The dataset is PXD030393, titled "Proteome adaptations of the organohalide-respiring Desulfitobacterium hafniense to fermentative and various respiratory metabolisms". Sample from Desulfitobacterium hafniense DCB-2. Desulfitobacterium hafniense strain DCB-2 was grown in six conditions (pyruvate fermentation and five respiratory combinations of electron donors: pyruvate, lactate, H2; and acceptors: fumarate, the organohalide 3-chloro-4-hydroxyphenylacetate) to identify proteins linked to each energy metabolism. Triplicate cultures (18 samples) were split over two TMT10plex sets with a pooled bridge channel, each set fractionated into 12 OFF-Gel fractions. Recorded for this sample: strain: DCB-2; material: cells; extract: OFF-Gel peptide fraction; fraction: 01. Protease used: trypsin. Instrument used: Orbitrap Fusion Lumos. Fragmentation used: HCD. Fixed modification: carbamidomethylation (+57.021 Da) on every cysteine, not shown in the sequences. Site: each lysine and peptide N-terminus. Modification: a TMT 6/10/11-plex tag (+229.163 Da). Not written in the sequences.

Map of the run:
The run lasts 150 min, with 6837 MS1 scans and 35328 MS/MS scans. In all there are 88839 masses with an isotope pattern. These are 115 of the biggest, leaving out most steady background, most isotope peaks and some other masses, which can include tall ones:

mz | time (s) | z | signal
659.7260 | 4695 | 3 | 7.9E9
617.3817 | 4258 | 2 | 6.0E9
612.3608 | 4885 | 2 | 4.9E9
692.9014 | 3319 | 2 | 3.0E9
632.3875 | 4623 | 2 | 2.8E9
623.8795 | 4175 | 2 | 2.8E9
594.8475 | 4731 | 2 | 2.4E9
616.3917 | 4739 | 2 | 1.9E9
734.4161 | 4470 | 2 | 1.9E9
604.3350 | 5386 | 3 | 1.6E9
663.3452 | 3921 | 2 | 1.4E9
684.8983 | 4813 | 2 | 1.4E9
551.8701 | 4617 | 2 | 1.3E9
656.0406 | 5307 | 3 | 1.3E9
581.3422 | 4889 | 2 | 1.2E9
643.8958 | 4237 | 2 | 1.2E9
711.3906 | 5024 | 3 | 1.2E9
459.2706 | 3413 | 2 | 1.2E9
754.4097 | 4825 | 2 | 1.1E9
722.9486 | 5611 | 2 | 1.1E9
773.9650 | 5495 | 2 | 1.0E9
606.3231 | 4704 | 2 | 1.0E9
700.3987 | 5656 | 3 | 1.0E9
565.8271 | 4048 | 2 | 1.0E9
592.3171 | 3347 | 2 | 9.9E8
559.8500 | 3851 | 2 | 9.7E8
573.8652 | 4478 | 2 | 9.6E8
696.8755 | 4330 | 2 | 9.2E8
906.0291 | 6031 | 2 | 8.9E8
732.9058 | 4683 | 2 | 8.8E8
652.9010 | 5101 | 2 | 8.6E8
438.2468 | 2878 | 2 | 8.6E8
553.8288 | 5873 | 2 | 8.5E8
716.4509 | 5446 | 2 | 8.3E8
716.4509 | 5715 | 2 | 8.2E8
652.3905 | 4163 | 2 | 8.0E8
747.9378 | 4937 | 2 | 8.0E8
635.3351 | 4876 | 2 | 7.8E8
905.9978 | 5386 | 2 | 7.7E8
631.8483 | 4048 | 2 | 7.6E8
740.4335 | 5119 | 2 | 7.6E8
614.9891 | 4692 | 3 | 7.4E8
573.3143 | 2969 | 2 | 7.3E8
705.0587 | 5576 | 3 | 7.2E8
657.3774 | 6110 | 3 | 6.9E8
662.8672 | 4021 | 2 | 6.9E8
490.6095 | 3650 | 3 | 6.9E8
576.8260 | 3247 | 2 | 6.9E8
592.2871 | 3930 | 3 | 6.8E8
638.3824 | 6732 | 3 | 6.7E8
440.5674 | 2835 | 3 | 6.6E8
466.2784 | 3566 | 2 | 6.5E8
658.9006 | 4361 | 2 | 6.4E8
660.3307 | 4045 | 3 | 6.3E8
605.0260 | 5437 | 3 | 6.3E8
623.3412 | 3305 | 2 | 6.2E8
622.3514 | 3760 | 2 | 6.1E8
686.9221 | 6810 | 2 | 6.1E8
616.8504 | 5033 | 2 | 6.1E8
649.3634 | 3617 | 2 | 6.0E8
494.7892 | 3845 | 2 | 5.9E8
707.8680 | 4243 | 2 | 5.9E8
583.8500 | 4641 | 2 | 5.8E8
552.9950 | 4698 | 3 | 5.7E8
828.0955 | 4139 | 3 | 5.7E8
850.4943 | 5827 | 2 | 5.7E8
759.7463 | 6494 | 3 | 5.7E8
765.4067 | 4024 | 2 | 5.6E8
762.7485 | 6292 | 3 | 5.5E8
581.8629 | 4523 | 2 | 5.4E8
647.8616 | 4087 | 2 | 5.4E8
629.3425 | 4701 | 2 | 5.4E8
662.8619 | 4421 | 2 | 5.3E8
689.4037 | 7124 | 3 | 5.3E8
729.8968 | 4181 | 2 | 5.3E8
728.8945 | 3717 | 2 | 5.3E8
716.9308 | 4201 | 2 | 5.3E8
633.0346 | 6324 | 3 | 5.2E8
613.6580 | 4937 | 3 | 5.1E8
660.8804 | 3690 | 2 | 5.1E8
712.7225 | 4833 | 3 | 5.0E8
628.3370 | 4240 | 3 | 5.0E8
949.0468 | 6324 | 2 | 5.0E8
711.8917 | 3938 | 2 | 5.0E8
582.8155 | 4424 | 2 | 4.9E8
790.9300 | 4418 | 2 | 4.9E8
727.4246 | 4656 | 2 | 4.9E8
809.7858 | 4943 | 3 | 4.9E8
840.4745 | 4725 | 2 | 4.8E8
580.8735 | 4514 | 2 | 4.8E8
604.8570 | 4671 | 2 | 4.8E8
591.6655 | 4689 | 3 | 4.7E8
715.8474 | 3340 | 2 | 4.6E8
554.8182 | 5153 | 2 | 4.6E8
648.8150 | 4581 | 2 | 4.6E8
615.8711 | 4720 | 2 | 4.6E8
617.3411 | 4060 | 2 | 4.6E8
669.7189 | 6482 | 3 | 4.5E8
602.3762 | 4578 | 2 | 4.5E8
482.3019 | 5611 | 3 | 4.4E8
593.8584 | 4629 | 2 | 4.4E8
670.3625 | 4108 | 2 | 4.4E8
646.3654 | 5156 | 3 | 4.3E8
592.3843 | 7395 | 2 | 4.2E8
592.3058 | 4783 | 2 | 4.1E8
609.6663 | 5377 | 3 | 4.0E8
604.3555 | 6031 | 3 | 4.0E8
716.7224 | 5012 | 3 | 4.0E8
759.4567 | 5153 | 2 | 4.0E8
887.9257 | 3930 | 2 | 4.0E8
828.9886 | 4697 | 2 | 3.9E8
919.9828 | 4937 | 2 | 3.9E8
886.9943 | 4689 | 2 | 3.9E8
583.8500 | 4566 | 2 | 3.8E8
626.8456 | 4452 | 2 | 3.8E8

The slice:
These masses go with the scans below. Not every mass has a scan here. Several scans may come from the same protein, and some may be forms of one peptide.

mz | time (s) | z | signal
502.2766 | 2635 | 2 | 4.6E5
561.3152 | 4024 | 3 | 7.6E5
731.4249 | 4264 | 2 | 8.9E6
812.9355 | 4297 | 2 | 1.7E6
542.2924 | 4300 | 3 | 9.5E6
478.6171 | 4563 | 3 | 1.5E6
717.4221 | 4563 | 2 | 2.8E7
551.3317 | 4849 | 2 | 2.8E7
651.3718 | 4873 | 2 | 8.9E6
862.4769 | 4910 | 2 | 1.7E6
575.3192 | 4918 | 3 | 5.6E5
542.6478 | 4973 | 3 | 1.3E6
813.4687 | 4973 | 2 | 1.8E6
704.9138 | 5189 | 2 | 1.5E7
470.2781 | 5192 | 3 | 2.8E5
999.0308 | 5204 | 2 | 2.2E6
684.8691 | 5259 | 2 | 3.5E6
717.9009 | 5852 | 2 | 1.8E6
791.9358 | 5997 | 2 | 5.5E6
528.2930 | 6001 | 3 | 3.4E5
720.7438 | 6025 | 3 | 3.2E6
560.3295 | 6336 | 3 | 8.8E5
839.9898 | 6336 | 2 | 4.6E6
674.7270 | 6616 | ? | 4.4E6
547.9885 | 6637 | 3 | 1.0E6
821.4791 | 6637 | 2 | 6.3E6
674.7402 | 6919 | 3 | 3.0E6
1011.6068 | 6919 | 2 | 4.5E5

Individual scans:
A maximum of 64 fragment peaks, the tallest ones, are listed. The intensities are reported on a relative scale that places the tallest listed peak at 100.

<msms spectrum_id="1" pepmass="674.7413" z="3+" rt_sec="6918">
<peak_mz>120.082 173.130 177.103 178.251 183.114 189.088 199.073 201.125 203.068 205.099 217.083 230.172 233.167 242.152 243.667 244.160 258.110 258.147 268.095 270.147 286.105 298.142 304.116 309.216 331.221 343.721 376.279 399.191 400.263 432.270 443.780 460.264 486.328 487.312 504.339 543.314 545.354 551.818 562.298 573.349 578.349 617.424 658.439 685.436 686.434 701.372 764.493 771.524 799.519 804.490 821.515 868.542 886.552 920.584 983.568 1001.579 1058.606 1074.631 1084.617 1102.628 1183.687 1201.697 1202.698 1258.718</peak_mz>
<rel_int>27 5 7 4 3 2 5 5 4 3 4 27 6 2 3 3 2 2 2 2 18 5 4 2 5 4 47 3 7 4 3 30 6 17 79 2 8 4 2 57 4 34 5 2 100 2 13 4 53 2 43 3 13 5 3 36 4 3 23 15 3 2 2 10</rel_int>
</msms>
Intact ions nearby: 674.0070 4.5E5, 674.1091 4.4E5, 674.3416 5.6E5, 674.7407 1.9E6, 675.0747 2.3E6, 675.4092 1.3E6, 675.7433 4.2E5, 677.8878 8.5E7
What it could be:
1) TEILLSDTVGFIQK (prob. 99%)
Fragment matches: 376.279 (y1); 504.339 (y2); 617.424 (y3); 309.216 (y3++); 764.493 (y4); 821.515 (y5); 920.584 (y6); 331.221 (b1); 460.264 (b2); 573.349 (b3); 686.434 (b4); 799.519 (b5); 886.552 (b6); 1001.579 (b7); 1102.628 (b8); 1201.697 (b9); 1258.718 (b10); 486.328 (y2-H2O); 487.312 (y2-NH3); 244.160 (y2-NH3++); 804.490 (y5-NH3); 868.542 (b6-H2O); 983.568 (b7-H2O); 1084.617 (b8-H2O); 1183.687 (b9-H2O); 432.270 (a2); 545.354 (a3); 658.439 (a4); 771.524 (a5); 1074.631 (a8); 173.130 (int LS-CO); 177.103 (int GF-CO); 183.114 (int LS-H2O); 189.088 (int DT-CO); 199.073 (int DT-H2O); 201.125 (int LS); 203.068 (int SD); 205.099 (int GF); 217.083 (int DT); 242.152 (int IQ); 258.147 (int TVG); 286.105 (int SDT-H2O); 304.116 (int SDT); 120.082 (imm. F); 230.172 (tag ion); 1202.698 (b9 iso1)

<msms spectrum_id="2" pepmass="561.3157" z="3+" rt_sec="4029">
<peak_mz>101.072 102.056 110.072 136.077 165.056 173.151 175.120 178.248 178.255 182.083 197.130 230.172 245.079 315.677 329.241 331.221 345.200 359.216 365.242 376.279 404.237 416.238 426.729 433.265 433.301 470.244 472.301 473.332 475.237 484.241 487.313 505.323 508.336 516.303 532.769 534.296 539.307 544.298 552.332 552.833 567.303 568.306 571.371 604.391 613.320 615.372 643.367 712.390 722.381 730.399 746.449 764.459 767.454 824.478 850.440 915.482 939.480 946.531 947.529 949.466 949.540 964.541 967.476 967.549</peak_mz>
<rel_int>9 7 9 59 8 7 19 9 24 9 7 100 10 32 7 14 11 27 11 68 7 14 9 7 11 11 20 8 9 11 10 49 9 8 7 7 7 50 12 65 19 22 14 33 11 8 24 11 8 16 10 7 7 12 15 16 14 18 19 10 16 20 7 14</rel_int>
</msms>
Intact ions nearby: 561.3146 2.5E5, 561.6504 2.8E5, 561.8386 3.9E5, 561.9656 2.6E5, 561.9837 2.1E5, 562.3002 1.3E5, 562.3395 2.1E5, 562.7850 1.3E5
What it could be:
1) DAQVSQGYVEK (prob. 99%)
Fragment matches: 376.279 (y1); 505.323 (y2); 604.391 (y3); 767.454 (y4); 824.478 (y5); 345.200 (b1); 416.238 (b2); 544.298 (b3); 643.367 (b4); 730.399 (b5); 915.482 (b7); 487.313 (y2-H2O); 712.390 (b5-H2O); 516.303 (a3); 615.372 (a4); 101.072 (imm. Q); 102.056 (imm. E); 136.077 (imm. Y); 230.172 (tag ion)

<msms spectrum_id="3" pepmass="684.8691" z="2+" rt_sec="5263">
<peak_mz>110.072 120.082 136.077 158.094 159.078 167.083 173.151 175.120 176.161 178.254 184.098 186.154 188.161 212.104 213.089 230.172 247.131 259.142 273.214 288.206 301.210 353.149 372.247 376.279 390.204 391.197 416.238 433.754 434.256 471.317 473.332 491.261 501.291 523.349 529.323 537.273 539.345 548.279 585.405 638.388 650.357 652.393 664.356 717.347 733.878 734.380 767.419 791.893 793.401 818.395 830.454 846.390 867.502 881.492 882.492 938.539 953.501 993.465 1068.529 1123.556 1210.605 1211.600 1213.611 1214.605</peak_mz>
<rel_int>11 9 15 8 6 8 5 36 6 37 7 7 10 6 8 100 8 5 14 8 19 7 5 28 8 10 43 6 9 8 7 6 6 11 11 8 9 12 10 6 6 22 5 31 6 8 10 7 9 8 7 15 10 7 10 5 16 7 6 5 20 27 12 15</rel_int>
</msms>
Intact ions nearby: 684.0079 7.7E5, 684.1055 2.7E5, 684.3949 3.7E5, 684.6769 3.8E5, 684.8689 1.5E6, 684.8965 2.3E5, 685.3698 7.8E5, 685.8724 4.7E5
What it could be:
1) ADWDEFK (prob. 99%)
Fragment matches: 376.279 (y1); 523.349 (y2); 652.393 (y3); 767.419 (y4); 953.501 (y5); 1068.529 (y6); 301.210 (b1); 416.238 (b2); 717.347 (b4); 846.390 (b5); 993.465 (b6); 273.214 (a1); 818.395 (a5); 120.082 (imm. F); 230.172 (tag ion)

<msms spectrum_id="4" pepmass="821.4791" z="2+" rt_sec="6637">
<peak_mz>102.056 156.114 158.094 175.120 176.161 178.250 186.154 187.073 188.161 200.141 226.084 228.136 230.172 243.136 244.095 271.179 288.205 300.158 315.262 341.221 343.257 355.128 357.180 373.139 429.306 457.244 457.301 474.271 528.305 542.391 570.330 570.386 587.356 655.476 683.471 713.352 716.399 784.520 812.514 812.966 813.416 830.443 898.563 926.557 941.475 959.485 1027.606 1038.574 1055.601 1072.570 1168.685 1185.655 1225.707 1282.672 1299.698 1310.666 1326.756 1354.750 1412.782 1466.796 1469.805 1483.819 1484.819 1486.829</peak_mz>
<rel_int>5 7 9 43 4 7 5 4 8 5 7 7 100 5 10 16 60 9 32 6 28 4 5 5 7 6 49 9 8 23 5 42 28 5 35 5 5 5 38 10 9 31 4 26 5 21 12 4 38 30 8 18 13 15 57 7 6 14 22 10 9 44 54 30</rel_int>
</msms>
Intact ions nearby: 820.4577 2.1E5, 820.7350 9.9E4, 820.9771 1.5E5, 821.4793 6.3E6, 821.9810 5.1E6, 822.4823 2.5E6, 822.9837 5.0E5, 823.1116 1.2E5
What it could be:
1) INLLENELGEIR (prob. 99%)
Fragment matches: 175.120 (y1); 288.205 (y2); 474.271 (y4); 587.356 (y5); 716.399 (y6); 830.443 (y7); 959.485 (y8); 1072.570 (y9); 1185.655 (y10); 1299.698 (y11); 343.257 (b1); 457.301 (b2); 570.386 (b3); 683.471 (b4); 812.514 (b5); 926.557 (b6); 1055.601 (b7); 1168.685 (b8); 1225.707 (b9); 1354.750 (b10); 158.094 (y1-NH3); 271.179 (y2-NH3); 457.244 (y4-NH3); 570.330 (y5-NH3); 813.416 (y7-NH3); 941.475 (y8-H2O); 1282.672 (y11-NH3); 1038.574 (b7-NH3); 315.262 (a1); 429.306 (a2); 542.391 (a3); 655.476 (a4); 784.520 (a5); 898.563 (a6); 1027.606 (a7); 1326.756 (a10); 812.966 (precursor-NH3++); 187.073 (int GE); 200.141 (int NL-CO); 226.084 (int EN-H2O); 228.136 (int NL); 243.136 (int LE); 244.095 (int EN); 300.158 (int ELG); 341.221 (int NLL); 355.128 (int ENE-H2O); 357.180 (int LEN); 373.139 (int ENE); 102.056 (imm. E); 230.172 (tag ion)

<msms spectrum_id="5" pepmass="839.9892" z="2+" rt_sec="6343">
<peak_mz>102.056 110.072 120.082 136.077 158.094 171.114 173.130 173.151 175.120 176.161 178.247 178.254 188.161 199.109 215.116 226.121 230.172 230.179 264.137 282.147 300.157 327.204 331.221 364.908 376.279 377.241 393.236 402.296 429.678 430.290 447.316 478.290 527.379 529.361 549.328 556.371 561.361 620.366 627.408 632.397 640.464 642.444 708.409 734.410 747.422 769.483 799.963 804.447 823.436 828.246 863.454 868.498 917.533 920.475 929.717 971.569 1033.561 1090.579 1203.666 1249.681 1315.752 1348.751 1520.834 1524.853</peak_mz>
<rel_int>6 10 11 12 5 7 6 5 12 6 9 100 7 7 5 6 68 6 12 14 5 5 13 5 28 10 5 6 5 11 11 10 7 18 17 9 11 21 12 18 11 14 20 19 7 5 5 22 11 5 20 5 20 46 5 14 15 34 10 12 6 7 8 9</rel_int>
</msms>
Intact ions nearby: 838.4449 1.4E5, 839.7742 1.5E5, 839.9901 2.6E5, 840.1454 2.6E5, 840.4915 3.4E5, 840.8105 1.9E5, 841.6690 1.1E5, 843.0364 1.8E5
What it could be:
1) TVVLVDDVLYTGR (prob. 99%)
Fragment matches: 175.120 (y1); 708.409 (y6); 823.436 (y7); 1249.681 (y11); 1348.751 (y12); 331.221 (b1); 430.290 (b2); 529.361 (b3); 642.444 (b4); 971.569 (b7); 158.094 (y1-NH3); 215.116 (y2-NH3); 402.296 (a2); 136.077 (imm. Y); 230.172 (tag ion)

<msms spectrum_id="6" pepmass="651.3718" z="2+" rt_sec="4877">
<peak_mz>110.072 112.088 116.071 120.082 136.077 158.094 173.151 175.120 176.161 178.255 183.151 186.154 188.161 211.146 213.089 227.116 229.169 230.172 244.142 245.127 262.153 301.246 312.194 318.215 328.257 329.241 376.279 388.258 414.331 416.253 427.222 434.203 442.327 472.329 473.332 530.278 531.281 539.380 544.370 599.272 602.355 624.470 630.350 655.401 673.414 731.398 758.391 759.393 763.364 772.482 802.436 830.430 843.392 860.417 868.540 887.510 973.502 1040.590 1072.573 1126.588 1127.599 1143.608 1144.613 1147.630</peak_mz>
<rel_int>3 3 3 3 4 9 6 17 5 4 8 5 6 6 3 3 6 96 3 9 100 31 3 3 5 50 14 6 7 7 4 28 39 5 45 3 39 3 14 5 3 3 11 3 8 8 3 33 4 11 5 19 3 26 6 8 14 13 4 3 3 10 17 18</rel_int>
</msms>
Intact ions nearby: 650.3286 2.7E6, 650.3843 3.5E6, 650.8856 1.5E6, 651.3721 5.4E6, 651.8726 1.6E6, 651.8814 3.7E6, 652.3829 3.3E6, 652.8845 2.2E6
What it could be:
1) VLPLTDGDSR (prob. 99%)
Fragment matches: 175.120 (y1); 262.153 (y2); 434.203 (y4); 763.364 (y7); 860.417 (y8); 973.502 (y9); 329.241 (b1); 442.327 (b2); 539.380 (b3); 868.540 (b6); 1040.590 (b8); 158.094 (y1-NH3); 244.142 (y2-H2O); 245.127 (y2-NH3); 843.392 (y8-NH3); 301.246 (a1); 414.331 (a2); 183.151 (int LP-CO); 211.146 (int LP); 312.194 (int PLT); 427.222 (int PLTD); 599.272 (int PLTDGD); 112.088 (imm. R-NH3); 230.172 (tag ion)

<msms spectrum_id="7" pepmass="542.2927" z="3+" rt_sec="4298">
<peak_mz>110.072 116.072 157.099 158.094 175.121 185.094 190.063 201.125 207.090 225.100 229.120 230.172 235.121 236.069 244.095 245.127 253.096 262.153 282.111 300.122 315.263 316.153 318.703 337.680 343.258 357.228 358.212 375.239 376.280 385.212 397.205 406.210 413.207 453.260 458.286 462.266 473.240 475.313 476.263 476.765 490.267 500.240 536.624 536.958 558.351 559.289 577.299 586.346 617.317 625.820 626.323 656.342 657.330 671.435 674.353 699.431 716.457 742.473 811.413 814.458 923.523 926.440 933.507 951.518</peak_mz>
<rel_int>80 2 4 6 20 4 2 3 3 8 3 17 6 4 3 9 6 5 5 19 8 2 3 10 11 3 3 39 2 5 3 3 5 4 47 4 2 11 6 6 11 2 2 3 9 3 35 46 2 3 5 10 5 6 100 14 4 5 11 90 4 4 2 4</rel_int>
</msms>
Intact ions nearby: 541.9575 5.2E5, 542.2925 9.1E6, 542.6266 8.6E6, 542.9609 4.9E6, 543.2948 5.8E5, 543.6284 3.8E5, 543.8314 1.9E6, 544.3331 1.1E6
What it could be:
1) IDQLDHPSDLSR (prob. 99%)
Fragment matches: 175.121 (y1); 262.153 (y2); 375.239 (y3); 490.267 (y4); 577.299 (y5); 674.353 (y6); 337.680 (y6++); 811.413 (y7); 406.210 (y7++); 926.440 (y8); 343.258 (b1); 458.286 (b2); 586.346 (b3); 699.431 (b4); 814.458 (b5); 951.518 (b6); 476.263 (b6++); 625.820 (b9++); 158.094 (y1-NH3); 245.127 (y2-NH3); 357.228 (y3-H2O); 358.212 (y3-NH3); 473.240 (y4-NH3); 559.289 (y5-H2O); 656.342 (y6-H2O); 657.330 (y6-NH3); 397.205 (y7-H2O++); 933.507 (b6-H2O); 315.263 (a1); 558.351 (a3); 671.435 (a4); 923.523 (a6); 157.099 (int PS-CO); 185.094 (int PS); 201.125 (int LS); 225.100 (int DH-CO); 229.120 (int LD); 235.121 (int HP); 244.095 (int DQ); 253.096 (int DH); 282.111 (int PSD-H2O); 300.122 (int PSD); 316.153 (int SDL); 413.207 (int PSDL); 500.240 (int PSDLS); 110.072 (imm. H); 230.172 (tag ion); 476.765 (b6++ iso1)

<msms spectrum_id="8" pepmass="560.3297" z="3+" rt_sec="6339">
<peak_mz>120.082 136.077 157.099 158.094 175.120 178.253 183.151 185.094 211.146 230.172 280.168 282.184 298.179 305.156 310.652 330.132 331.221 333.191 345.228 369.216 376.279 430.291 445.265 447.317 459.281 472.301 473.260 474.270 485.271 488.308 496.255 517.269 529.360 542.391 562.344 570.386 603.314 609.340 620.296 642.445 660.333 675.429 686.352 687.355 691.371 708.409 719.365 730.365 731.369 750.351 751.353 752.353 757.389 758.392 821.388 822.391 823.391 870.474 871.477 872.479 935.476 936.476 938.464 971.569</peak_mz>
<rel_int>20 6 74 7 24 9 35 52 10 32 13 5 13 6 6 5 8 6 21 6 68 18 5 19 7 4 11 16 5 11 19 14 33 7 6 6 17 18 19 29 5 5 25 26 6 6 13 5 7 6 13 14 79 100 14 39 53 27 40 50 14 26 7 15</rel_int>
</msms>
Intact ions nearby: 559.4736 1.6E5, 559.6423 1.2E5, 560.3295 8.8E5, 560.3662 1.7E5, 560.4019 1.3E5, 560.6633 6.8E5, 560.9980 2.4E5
Same neutral mass as scan 5, in a different charge state and at about the same time. The peaks in common include that scan's b1, b2, b3, b4, b7, y1 and y6.
What it could be:
1) TVVLVDDVLYTGR (prob. 99%)
Fragment matches: 175.120 (y1); 333.191 (y3); 496.255 (y4); 609.340 (y5); 708.409 (y6); 938.464 (y8); 331.221 (b1); 430.291 (b2); 529.360 (b3); 642.445 (b4); 971.569 (b7); 158.094 (y1-NH3); 136.077 (imm. Y); 230.172 (tag ion)

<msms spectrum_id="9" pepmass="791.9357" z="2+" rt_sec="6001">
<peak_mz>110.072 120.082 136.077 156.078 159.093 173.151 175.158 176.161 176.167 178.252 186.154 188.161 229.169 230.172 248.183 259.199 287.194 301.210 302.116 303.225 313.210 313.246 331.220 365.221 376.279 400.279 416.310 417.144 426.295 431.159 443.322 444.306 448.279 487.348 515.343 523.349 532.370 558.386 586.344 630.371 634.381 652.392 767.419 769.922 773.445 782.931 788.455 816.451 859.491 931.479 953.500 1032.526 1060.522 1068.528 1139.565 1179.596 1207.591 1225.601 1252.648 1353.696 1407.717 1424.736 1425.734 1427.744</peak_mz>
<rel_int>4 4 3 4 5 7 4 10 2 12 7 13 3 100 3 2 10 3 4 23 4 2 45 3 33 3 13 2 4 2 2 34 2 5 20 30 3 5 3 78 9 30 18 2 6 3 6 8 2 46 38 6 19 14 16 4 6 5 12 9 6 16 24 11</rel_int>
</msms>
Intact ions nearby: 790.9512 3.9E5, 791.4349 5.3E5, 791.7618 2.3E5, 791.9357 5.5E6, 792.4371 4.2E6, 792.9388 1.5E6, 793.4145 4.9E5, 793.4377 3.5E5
Against scan 3, the neutral mass is about 214.13 Da heavier. The peaks in common include scan 3's y1, y2, y3, y4, y5 and y6. Moved by the same mass: scan 3's b1 to 515.343 (b3 here), b2 to 630.371 (b4 here), b4 to 931.479 (b6 here), b5 to 1060.522 (b7 here), b6 to 1207.591 (b8 here).
What it could be:
1) TLADWDEFK (prob. 99%)
Fragment matches: 376.279 (y1); 523.349 (y2); 652.392 (y3); 767.419 (y4); 953.500 (y5); 1068.528 (y6); 1139.565 (y7); 1252.648 (y8); 331.220 (b1); 444.306 (b2); 515.343 (b3); 630.371 (b4); 816.451 (b5); 931.479 (b6); 1060.522 (b7); 1207.591 (b8); 634.381 (y3-H2O); 426.295 (b2-H2O); 303.225 (a1); 416.310 (a2); 487.348 (a3); 788.455 (a5); 1032.526 (a7); 1179.596 (a8); 782.931 (precursor-H2O++); 302.116 (int DW); 417.144 (int DWD); 431.159 (int WDE); 120.082 (imm. F); 159.093 (imm. W); 230.172 (tag ion)

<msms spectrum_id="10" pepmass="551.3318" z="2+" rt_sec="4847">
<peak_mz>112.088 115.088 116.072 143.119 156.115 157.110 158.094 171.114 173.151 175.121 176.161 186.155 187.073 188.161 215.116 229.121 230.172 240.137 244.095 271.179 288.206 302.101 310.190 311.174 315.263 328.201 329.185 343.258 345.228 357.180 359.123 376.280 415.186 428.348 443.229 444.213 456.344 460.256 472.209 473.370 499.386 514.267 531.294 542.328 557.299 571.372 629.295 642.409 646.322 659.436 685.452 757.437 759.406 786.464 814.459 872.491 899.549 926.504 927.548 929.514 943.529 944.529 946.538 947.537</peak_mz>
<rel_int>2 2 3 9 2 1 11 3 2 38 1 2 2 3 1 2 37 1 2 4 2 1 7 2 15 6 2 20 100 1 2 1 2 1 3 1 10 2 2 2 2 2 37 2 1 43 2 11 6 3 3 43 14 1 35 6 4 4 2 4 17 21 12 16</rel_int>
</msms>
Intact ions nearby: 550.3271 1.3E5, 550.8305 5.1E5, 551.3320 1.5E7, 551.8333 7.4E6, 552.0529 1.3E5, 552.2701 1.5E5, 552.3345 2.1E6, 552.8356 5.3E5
What it could be:
1) ILDADGIR (prob. 99%)
Fragment matches: 175.121 (y1); 288.206 (y2); 345.228 (y3); 460.256 (y4); 531.294 (y5); 646.322 (y6); 759.406 (y7); 343.258 (b1); 456.344 (b2); 571.372 (b3); 642.409 (b4); 757.437 (b5); 814.459 (b6); 927.548 (b7); 157.110 (y1-H2O); 158.094 (y1-NH3); 271.179 (y2-NH3); 328.201 (y3-NH3); 443.229 (y4-NH3); 514.267 (y5-NH3); 629.295 (y6-NH3); 315.263 (a1); 428.348 (a2); 786.464 (a6); 899.549 (a7); 542.328 (precursor-H2O++); 143.119 (int GI-CO); 171.114 (int GI); 187.073 (int DA); 229.121 (int LD); 244.095 (int ADG); 302.101 (int DAD); 357.180 (int ADGI); 359.123 (int DADG); 415.186 (int LDAD); 112.088 (imm. R-NH3); 230.172 (tag ion)

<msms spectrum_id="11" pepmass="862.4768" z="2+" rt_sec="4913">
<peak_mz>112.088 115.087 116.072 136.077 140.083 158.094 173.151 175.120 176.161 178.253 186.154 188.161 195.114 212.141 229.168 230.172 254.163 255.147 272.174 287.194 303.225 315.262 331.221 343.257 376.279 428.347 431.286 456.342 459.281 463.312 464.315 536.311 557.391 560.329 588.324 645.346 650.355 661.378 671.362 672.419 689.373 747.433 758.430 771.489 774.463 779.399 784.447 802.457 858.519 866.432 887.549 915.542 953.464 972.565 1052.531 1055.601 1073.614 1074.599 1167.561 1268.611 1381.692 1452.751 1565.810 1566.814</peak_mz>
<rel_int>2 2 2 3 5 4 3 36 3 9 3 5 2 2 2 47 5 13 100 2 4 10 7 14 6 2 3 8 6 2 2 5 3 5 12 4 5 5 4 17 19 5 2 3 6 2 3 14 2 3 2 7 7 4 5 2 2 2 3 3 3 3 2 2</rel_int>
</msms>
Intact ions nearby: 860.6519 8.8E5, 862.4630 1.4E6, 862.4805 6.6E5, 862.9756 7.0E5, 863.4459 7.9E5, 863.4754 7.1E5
What it could be:
1) LLTDVSSENCK (prob. 99%)
Fragment matches: 376.279 (y1); 536.311 (y2); 650.355 (y3); 779.399 (y4); 866.432 (y5); 953.464 (y6); 1052.531 (y7); 1167.561 (y8); 1268.611 (y9); 1381.692 (y10); 343.257 (b1); 456.342 (b2); 557.391 (b3); 672.419 (b4); 771.489 (b5); 858.519 (b6); 1074.599 (b8); 315.262 (a1); 428.347 (a2); 230.172 (tag ion)
Another precursor seems to contribute: TQETLLGTYTDPR, 2+, precursor 862.46. Ions: 175.120 (y1); 272.174 (y2); 459.281 (b2); 588.324 (b3); 689.373 (b4); 802.457 (b5); 915.542 (b6); 972.565 (b7); 1073.614 (b8); 1452.751 (b11)

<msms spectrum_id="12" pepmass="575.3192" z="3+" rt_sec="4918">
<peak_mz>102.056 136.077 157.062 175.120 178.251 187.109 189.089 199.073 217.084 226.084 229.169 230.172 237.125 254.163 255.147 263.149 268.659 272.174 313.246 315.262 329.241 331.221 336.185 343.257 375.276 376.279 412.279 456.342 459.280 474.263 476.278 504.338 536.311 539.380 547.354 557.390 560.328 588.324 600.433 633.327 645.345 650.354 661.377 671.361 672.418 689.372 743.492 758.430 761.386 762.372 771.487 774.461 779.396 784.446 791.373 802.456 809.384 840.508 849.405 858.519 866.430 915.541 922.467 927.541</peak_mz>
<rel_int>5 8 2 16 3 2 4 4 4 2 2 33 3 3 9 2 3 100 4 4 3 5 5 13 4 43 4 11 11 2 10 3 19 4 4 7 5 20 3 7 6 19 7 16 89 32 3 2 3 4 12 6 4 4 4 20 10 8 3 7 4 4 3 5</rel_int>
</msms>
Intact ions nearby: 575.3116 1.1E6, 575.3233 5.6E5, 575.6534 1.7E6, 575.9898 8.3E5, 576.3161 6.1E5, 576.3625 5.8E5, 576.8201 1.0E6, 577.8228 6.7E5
Same neutral mass as scan 11, at another charge and at about the same time. The peaks in common include that scan's b4, b5, b6, y1, y2, y3, y4 and y5.
What it could be:
1) LLTDVSSENCK (prob. 99%)
Fragment matches: 376.279 (y1); 536.311 (y2); 268.659 (y2++); 650.354 (y3); 779.396 (y4); 866.430 (y5); 343.257 (b1); 456.342 (b2); 557.390 (b3); 672.418 (b4); 771.487 (b5); 858.519 (b6); 633.327 (y3-NH3); 761.386 (y4-H2O); 762.372 (y4-NH3); 849.405 (y5-NH3); 539.380 (b3-H2O); 840.508 (b6-H2O); 927.541 (b7-H2O); 315.262 (a1); 743.492 (a5); 187.109 (int VS); 189.089 (int TD-CO); 199.073 (int TD-H2O); 217.084 (int TD); 102.056 (imm. E); 230.172 (tag ion)
Another precursor seems to contribute: TQETLLGTYTDPR, 3+, precursor 575.31. Ions: 175.120 (y1); 272.174 (y2); 459.280 (b2); 588.324 (b3); 689.372 (b4); 802.456 (b5); 809.384 (y7); 915.541 (b6); 922.467 (y8)

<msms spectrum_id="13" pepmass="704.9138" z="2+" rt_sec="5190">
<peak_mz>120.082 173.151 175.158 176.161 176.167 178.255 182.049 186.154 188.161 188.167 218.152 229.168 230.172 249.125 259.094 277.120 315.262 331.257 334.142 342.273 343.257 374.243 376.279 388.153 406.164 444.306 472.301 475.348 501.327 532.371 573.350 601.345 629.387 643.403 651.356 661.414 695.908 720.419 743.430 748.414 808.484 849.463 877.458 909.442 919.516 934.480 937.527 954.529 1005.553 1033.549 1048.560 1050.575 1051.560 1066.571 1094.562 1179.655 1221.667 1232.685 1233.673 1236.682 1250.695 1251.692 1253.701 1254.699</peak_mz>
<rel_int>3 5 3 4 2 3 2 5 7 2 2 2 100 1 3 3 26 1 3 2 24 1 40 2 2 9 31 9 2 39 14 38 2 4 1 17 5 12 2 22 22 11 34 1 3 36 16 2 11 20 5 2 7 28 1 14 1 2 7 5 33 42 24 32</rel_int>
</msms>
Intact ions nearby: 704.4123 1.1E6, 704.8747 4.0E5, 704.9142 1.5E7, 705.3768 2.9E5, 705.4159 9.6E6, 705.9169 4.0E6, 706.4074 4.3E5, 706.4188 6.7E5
What it could be:
1) IEEFEGVK (prob. 99%)
Fragment matches: 376.279 (y1); 475.348 (y2); 532.371 (y3); 661.414 (y4); 808.484 (y5); 937.527 (y6); 1066.571 (y7); 343.257 (b1); 472.301 (b2); 601.345 (b3); 748.414 (b4); 877.458 (b5); 934.480 (b6); 1033.549 (b7); 643.403 (y4-H2O); 919.516 (y6-H2O); 1048.560 (y7-H2O); 315.262 (a1); 444.306 (a2); 573.350 (a3); 720.419 (a4); 849.463 (a5); 1005.553 (a7); 695.908 (precursor-H2O++); 249.125 (int EF-CO); 259.094 (int EE); 277.120 (int EF); 334.142 (int FEG); 388.153 (int EEF-H2O); 406.164 (int EEF); 120.082 (imm. F); 230.172 (tag ion)

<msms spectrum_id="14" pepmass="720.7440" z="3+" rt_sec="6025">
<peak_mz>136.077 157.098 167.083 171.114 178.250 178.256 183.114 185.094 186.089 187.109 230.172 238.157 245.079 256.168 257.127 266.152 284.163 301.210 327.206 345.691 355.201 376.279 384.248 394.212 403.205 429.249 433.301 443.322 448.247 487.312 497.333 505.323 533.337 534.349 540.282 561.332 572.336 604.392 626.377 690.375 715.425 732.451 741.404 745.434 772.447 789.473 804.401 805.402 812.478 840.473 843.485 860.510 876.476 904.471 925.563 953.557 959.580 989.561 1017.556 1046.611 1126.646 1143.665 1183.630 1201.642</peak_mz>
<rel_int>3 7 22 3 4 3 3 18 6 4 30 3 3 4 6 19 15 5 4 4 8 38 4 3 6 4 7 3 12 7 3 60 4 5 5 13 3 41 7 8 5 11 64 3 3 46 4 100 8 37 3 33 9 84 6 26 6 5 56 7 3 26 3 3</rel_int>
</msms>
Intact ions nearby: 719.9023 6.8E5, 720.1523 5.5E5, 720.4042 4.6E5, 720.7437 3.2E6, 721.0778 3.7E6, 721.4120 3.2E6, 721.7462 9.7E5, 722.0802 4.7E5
What it could be:
1) AM[+15.9949]IEDVIPSVAGQVEK (prob. 99%)
Fragment matches: 376.279 (y1); 505.323 (y2); 604.392 (y3); 732.451 (y4); 789.473 (y5); 860.510 (y6); 959.580 (y7); 1046.611 (y8); 1143.665 (y9); 572.336 (y9++); 301.210 (b1); 448.247 (b2); 561.332 (b3); 690.375 (b4); 805.402 (b5); 904.471 (b6); 1017.556 (b7); 1201.642 (b9); 487.312 (y2-H2O); 715.425 (y4-NH3); 772.447 (y5-NH3); 843.485 (y6-NH3); 1126.646 (y9-NH3); 384.248 (b2-CH4SO); 497.333 (b3-CH4SO); 626.377 (b4-CH4SO); 741.404 (b5-CH4SO); 840.473 (b6-CH4SO); 953.557 (b7-CH4SO); 1183.630 (b9-H2O); 533.337 (a3); 876.476 (a6); 989.561 (a7); 157.098 (int PS-CO); 167.083 (int PS-H2O); 171.114 (int VA); 185.094 (int PS); 186.089 (int GQ); 187.109 (int SV); 245.079 (int ED); 257.127 (int AGQ); 266.152 (int PSV-H2O); 284.163 (int PSV); 355.201 (int PSVA); 540.282 (int PSVAGQ); 230.172 (tag ion)

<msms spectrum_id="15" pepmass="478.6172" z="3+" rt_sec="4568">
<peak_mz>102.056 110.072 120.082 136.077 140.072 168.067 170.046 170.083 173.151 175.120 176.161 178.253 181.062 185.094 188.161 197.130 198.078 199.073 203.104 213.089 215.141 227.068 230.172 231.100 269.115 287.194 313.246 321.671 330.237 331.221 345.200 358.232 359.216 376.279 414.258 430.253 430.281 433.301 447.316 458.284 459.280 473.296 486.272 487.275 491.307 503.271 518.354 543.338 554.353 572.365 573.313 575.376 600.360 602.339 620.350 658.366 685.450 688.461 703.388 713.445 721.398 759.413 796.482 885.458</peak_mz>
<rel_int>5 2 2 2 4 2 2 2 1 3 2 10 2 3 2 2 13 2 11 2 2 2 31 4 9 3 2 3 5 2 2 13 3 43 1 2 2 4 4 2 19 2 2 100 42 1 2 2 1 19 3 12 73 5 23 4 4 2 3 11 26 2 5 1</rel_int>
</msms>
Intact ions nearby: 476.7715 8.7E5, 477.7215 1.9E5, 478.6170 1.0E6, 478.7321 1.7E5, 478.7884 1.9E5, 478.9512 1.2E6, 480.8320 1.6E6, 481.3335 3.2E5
What it could be:
1) GAELITEDK (prob. 99%)
Fragment matches: 376.279 (y1); 491.307 (y2); 620.350 (y3); 721.398 (y4); 287.194 (b1); 358.232 (b2); 487.275 (b3); 600.360 (b4); 713.445 (b5); 473.296 (y2-H2O); 602.339 (y3-H2O); 703.388 (y4-H2O); 796.482 (b6-H2O); 330.237 (a2); 459.280 (a3); 572.365 (a4); 685.450 (a5); 197.130 (int IT-H2O); 203.104 (int TE-CO); 213.089 (int TE-H2O); 215.141 (int IT); 231.100 (int TE); 102.056 (imm. E); 230.172 (tag ion)

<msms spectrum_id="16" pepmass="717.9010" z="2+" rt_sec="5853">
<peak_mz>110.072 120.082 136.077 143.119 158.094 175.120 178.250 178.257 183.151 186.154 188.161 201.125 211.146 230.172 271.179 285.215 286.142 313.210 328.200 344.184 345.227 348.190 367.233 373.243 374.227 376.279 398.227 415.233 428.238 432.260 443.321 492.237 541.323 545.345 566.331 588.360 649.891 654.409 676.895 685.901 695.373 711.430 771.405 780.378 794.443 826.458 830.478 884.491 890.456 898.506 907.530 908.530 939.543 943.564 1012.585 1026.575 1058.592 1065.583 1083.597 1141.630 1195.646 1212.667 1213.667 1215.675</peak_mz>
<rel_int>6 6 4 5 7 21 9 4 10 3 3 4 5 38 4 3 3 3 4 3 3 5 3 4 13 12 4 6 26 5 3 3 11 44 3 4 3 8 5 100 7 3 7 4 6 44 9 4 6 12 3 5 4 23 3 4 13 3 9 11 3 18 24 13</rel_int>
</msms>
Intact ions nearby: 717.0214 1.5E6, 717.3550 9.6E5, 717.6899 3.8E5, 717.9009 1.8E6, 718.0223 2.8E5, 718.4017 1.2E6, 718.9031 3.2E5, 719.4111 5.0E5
What it could be:
1) M[+15.9949]DILGDISGIR (prob. 99%)
Fragment matches: 175.120 (y1); 345.227 (y3); 432.260 (y4); 545.345 (y5); 830.478 (y8); 943.564 (y9); 1058.592 (y10); 492.237 (b2); 890.456 (b6); 158.094 (y1-NH3); 271.179 (y2-NH3); 328.200 (y3-NH3); 415.233 (y4-NH3); 428.238 (b2-CH4SO); 541.323 (b3-CH4SO); 654.409 (b4-CH4SO); 711.430 (b5-CH4SO); 826.458 (b6-CH4SO); 939.543 (b7-CH4SO); 1026.575 (b8-CH4SO); 1083.597 (b9-CH4SO); 685.901 (precursor-CH4SO++); 286.142 (int LGD); 230.172 (tag ion)

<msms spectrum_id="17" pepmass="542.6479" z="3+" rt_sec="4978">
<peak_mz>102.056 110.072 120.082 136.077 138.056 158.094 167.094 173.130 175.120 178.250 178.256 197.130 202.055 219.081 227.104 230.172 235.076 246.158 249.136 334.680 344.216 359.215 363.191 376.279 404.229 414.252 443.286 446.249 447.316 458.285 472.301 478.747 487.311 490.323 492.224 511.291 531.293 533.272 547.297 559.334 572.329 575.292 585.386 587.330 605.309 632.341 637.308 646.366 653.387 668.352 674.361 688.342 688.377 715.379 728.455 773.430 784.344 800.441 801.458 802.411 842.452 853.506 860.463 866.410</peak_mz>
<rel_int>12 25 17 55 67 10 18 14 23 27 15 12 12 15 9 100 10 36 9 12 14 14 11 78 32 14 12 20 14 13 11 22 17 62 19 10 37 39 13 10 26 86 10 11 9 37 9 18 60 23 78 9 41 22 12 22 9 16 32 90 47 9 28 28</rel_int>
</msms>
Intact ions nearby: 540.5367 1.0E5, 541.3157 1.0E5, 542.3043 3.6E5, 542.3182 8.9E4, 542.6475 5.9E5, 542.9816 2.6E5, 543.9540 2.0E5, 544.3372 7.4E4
What it could be:
1) TDEVVSIYNK (prob. 99%)
Fragment matches: 376.279 (y1); 490.323 (y2); 653.387 (y3); 853.506 (y5); 446.249 (b2); 575.292 (b3); 674.361 (b4); 773.430 (b5); 860.463 (b6); 842.452 (b6-H2O); 547.297 (a3); 646.366 (a4); 102.056 (imm. E); 136.077 (imm. Y); 230.172 (tag ion)

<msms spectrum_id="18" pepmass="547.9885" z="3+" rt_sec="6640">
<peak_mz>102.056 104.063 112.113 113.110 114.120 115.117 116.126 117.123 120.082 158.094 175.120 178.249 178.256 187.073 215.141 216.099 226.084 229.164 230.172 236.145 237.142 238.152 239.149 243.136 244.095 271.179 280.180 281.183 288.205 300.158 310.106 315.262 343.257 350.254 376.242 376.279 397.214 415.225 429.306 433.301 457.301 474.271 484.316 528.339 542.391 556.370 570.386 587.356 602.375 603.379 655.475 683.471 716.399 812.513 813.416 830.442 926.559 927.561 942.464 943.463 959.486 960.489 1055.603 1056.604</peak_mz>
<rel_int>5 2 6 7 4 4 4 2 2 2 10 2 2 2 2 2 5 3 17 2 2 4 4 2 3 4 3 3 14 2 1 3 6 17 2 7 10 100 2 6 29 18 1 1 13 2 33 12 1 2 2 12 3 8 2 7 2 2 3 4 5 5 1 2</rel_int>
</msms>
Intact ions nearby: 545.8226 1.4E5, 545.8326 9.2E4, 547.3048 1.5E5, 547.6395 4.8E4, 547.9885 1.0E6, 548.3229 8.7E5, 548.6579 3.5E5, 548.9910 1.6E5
Same neutral mass as scan 4, in a different charge state and at about the same time. Recurring here: scan 4's b7, y1, y2, y4, y5, y6, y7 and y8.
What it could be:
1) INLLENELGEIR (prob. 99%)
Fragment matches: 175.120 (y1); 288.205 (y2); 474.271 (y4); 587.356 (y5); 716.399 (y6); 830.442 (y7); 959.486 (y8); 343.257 (b1); 457.301 (b2); 570.386 (b3); 683.471 (b4); 812.513 (b5); 926.559 (b6); 1055.603 (b7); 158.094 (y1-NH3); 271.179 (y2-NH3); 813.416 (y7-NH3); 942.464 (y8-NH3); 315.262 (a1); 429.306 (a2); 542.391 (a3); 655.475 (a4); 187.073 (int GE); 215.141 (int LE-CO); 216.099 (int EN-CO); 226.084 (int EN-H2O); 243.136 (int LE); 244.095 (int EN); 300.158 (int ELG); 102.056 (imm. E); 230.172 (tag ion); 927.561 (b6 iso1); 943.463 (y8-NH3 iso1); 960.489 (y8 iso1); 1056.604 (b7 iso1)

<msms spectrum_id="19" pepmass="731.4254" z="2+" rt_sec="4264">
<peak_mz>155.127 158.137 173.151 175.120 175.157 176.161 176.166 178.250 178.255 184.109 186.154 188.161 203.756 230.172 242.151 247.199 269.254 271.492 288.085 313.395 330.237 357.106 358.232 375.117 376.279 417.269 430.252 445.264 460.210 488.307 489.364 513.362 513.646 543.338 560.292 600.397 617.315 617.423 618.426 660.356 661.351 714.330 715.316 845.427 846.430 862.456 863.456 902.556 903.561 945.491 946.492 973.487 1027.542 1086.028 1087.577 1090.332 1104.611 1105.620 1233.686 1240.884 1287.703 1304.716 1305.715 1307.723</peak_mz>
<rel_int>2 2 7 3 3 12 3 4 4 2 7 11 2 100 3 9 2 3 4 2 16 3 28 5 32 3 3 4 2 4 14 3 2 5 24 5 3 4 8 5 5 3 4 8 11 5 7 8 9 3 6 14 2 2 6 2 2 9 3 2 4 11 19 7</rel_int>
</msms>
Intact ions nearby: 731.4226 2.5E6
What it could be:
1) QSDGDLQLK (prob. 99%)
Fragment matches: 376.279 (y1); 489.364 (y2); 617.423 (y3); 902.556 (y6); 1104.611 (y8); 358.232 (b1); 445.264 (b2); 560.292 (b3); 617.315 (b4); 845.427 (b6); 973.487 (b7); 600.397 (y3-NH3); 714.330 (b5-H2O); 715.316 (b5-NH3); 330.237 (a1); 417.269 (a2); 945.491 (a7); 288.085 (int DGD); 375.117 (int SDGD); 230.172 (tag ion)

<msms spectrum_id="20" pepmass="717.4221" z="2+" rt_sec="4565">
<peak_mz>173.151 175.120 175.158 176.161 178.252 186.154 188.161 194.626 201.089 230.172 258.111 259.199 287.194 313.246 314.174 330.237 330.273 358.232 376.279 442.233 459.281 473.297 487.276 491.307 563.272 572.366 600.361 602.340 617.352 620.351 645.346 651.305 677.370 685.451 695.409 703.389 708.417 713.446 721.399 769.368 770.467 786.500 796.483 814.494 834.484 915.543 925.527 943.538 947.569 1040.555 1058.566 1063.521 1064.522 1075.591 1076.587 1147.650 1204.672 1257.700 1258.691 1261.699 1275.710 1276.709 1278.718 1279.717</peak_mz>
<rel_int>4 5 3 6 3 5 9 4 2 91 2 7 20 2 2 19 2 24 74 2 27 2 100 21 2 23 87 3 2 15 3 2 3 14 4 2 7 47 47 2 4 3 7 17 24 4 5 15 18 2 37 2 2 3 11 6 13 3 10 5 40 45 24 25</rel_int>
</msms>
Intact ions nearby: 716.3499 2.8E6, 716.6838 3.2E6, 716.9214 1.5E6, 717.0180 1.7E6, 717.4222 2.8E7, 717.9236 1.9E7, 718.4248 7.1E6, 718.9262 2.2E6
The same neutral mass as scan 15, at another charge and at about the same time. Shared peaks include scan 15's b2, b3, b4, b5, y1, y2, y3 and y4.
What it could be:
1) GAELITEDK (prob. 99%)
Fragment matches: 376.279 (y1); 491.307 (y2); 620.351 (y3); 721.399 (y4); 834.484 (y5); 947.569 (y6); 1147.650 (y8); 287.194 (b1); 358.232 (b2); 487.276 (b3); 600.361 (b4); 713.446 (b5); 814.494 (b6); 943.538 (b7); 1058.566 (b8); 473.297 (y2-H2O); 602.340 (y3-H2O); 703.389 (y4-H2O); 796.483 (b6-H2O); 925.527 (b7-H2O); 1040.555 (b8-H2O); 259.199 (a1); 330.237 (a2); 459.281 (a3); 572.366 (a4); 685.451 (a5); 786.500 (a6); 915.543 (a7); 708.417 (precursor-H2O++); 201.089 (int AE); 314.174 (int AEL); 230.172 (tag ion)

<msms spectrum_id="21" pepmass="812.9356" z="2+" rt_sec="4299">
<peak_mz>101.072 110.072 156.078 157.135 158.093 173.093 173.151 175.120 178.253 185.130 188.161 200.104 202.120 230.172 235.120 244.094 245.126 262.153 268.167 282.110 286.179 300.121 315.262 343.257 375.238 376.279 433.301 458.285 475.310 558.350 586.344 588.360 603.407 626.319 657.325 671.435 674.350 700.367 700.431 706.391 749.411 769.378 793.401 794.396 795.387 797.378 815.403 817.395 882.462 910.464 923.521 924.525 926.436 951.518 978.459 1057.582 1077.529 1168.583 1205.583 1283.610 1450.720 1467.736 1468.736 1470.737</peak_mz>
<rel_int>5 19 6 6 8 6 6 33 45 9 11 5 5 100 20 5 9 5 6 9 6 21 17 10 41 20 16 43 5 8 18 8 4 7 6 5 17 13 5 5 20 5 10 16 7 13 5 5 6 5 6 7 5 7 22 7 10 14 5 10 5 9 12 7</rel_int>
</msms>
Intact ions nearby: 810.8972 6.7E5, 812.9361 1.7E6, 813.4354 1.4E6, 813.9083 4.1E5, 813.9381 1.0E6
Same neutral mass as scan 7, at another charge and at about the same time. Recurring here: scan 7's b2, b3, b6, y1, y2, y3, y6 and y8.
What it could be:
1) IDQLDHPSDLSR (prob. 99%)
Fragment matches: 175.120 (y1); 262.153 (y2); 375.238 (y3); 674.350 (y6); 926.436 (y8); 343.257 (b1); 458.285 (b2); 586.344 (b3); 951.518 (b6); 158.093 (y1-NH3); 245.126 (y2-NH3); 657.325 (y6-NH3); 793.401 (y7-H2O); 315.262 (a1); 558.350 (a3); 923.521 (a6); 282.110 (int PSD-H2O); 300.121 (int PSD); 101.072 (imm. Q); 110.072 (imm. H); 230.172 (tag ion)

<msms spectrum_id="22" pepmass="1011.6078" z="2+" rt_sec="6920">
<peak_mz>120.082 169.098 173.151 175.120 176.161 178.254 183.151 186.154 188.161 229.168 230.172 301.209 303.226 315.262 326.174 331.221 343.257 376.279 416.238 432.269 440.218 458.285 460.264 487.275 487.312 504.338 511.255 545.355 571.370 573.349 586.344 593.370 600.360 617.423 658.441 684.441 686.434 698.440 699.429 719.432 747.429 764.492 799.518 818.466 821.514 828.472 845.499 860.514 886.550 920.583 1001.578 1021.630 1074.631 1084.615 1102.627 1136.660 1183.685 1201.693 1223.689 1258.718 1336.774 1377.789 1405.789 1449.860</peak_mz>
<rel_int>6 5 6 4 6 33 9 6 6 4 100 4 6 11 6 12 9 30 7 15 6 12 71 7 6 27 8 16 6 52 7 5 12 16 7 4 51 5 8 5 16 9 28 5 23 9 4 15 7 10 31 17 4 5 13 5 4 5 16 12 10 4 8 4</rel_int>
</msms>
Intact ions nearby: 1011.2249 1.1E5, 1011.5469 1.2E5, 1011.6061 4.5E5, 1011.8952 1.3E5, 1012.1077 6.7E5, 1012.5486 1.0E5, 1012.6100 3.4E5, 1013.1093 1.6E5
Same neutral mass as scan 1, in a different charge state and at about the same time. Recurring here: that scan's b9, b10, y1, y2, y3, y4, y5 and y6.
What it could be:
1) TEILLSDTVGFIQK (prob. 99%)
Fragment matches: 376.279 (y1); 504.338 (y2); 617.423 (y3); 764.492 (y4); 821.514 (y5); 920.583 (y6); 1021.630 (y7); 1136.660 (y8); 1223.689 (y9); 1336.774 (y10); 1449.860 (y11); 331.221 (b1); 460.264 (b2); 573.349 (b3); 686.434 (b4); 799.518 (b5); 886.550 (b6); 1001.578 (b7); 1102.627 (b8); 1201.693 (b9); 1258.718 (b10); 1405.789 (b11); 487.312 (y2-NH3); 1084.615 (b8-H2O); 1183.685 (b9-H2O); 303.226 (a1); 432.269 (a2); 545.355 (a3); 658.441 (a4); 1074.631 (a8); 1377.789 (a11); 120.082 (imm. F); 230.172 (tag ion)

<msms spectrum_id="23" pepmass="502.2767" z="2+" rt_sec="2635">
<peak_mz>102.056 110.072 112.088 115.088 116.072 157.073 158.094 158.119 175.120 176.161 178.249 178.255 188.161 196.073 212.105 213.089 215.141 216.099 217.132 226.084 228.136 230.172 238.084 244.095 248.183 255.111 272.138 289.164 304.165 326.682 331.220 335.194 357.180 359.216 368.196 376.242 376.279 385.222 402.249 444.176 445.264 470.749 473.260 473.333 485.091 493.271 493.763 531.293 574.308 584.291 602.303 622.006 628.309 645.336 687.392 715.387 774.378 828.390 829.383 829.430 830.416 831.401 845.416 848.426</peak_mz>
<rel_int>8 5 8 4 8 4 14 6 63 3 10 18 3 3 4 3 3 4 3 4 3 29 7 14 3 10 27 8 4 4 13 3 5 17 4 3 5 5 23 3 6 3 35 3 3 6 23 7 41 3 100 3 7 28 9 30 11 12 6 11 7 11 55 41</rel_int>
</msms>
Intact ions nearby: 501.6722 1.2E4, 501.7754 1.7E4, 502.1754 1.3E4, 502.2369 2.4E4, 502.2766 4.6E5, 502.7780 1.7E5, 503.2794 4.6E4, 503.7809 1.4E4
What it could be:
1) GDAELNR (prob. 35%)
Fragment matches: 175.120 (y1); 289.164 (y2); 402.249 (y3); 531.293 (y4); 473.260 (b3); 602.303 (b4); 715.387 (b5); 829.430 (b6); 158.094 (y1-NH3); 272.138 (y2-NH3); 385.222 (y3-NH3); 584.291 (b4-H2O); 445.264 (a3); 574.308 (a4); 687.392 (a5); 493.271 (precursor-H2O++); 493.763 (precursor-NH3++); 228.136 (int LN); 357.180 (int ELN); 102.056 (imm. E); 112.088 (imm. R-NH3); 230.172 (tag ion)

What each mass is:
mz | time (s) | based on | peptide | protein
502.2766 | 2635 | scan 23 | GDAELNR (only a guess) | Peptidase M56 BlaR1 (B8FRP3), if the peptide is right
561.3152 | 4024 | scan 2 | DAQVSQGYVEK | Peptidase M56 BlaR1 (B8FRP3)
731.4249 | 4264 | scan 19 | QSDGDLQLK | Type I-B CRISPR-associated protein Cas8b/Csh1 (B8FSG5)
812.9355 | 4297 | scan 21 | IDQLDHPSDLSR | hflX
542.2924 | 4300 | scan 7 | IDQLDHPSDLSR | hflX
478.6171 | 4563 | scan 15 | GAELITEDK | Type I-B CRISPR-associated protein Cas8b/Csh1 (B8FSG5)
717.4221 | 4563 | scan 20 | GAELITEDK | Type I-B CRISPR-associated protein Cas8b/Csh1 (B8FSG5)
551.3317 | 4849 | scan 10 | ILDADGIR | pyrR
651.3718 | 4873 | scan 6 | VLPLTDGDSR | Type I-B CRISPR-associated protein Cas8b/Csh1 (B8FSG5)
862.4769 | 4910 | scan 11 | LLTDVSSENCK | Type I-B CRISPR-associated protein Cas8b/Csh1 (B8FSG5)
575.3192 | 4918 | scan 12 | LLTDVSSENCK | Type I-B CRISPR-associated protein Cas8b/Csh1 (B8FSG5)
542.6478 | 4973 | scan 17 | TDEVVSIYNK | Type I-B CRISPR-associated protein Cas8b/Csh1 (B8FSG5)
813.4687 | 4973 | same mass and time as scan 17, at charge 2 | TDEVVSIYNK | Type I-B CRISPR-associated protein Cas8b/Csh1 (B8FSG5)
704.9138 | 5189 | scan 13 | IEEFEGVK | pyrR
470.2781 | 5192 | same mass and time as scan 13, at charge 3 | IEEFEGVK | pyrR
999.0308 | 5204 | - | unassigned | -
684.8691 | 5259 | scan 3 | ADWDEFK | Type I-B CRISPR-associated protein Cas8b/Csh1 (B8FSG5)
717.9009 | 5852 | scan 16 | M[+15.9949]DILGDISGIR | hflX
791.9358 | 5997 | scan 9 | TLADWDEFK | Type I-B CRISPR-associated protein Cas8b/Csh1 (B8FSG5)
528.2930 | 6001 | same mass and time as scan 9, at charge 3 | TLADWDEFK | Type I-B CRISPR-associated protein Cas8b/Csh1 (B8FSG5)
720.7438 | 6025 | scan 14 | AM[+15.9949]IEDVIPSVAGQVEK | Type I-B CRISPR-associated protein Cas8b/Csh1 (B8FSG5)
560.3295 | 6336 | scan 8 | TVVLVDDVLYTGR | pyrR
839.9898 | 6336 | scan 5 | TVVLVDDVLYTGR | pyrR
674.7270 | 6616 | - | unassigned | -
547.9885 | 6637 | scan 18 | INLLENELGEIR | hflX
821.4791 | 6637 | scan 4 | INLLENELGEIR | hflX
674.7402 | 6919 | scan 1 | TEILLSDTVGFIQK | hflX
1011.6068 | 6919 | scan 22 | TEILLSDTVGFIQK | hflX

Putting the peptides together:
- Scans 1, 4, 7, 16, 18, 21 and 22: 4 peptides of GTPase HflX (hflX, B8FWD8). These scans cover residues 1-11, 335-346, 415-428 and 489-500 of its 530 residues.
- Scans 3, 6, 9, 11, 12, 14, 15, 17, 19 and 20: 8 peptides of Type I-B CRISPR-associated protein Cas8b/Csh1 (Dhaf_3939, B8FSG5). These scans cover residues 26-36, 157-165, 243-252, 337-346, 363-371, 407-422 and 533-541 of its 685 residues.
- Scans 5, 8, 10 and 13: 3 peptides of Bifunctional protein PyrR (pyrR, B8FT14). These scans cover residues 9-16, 56-63 and 100-112 of its 183 residues.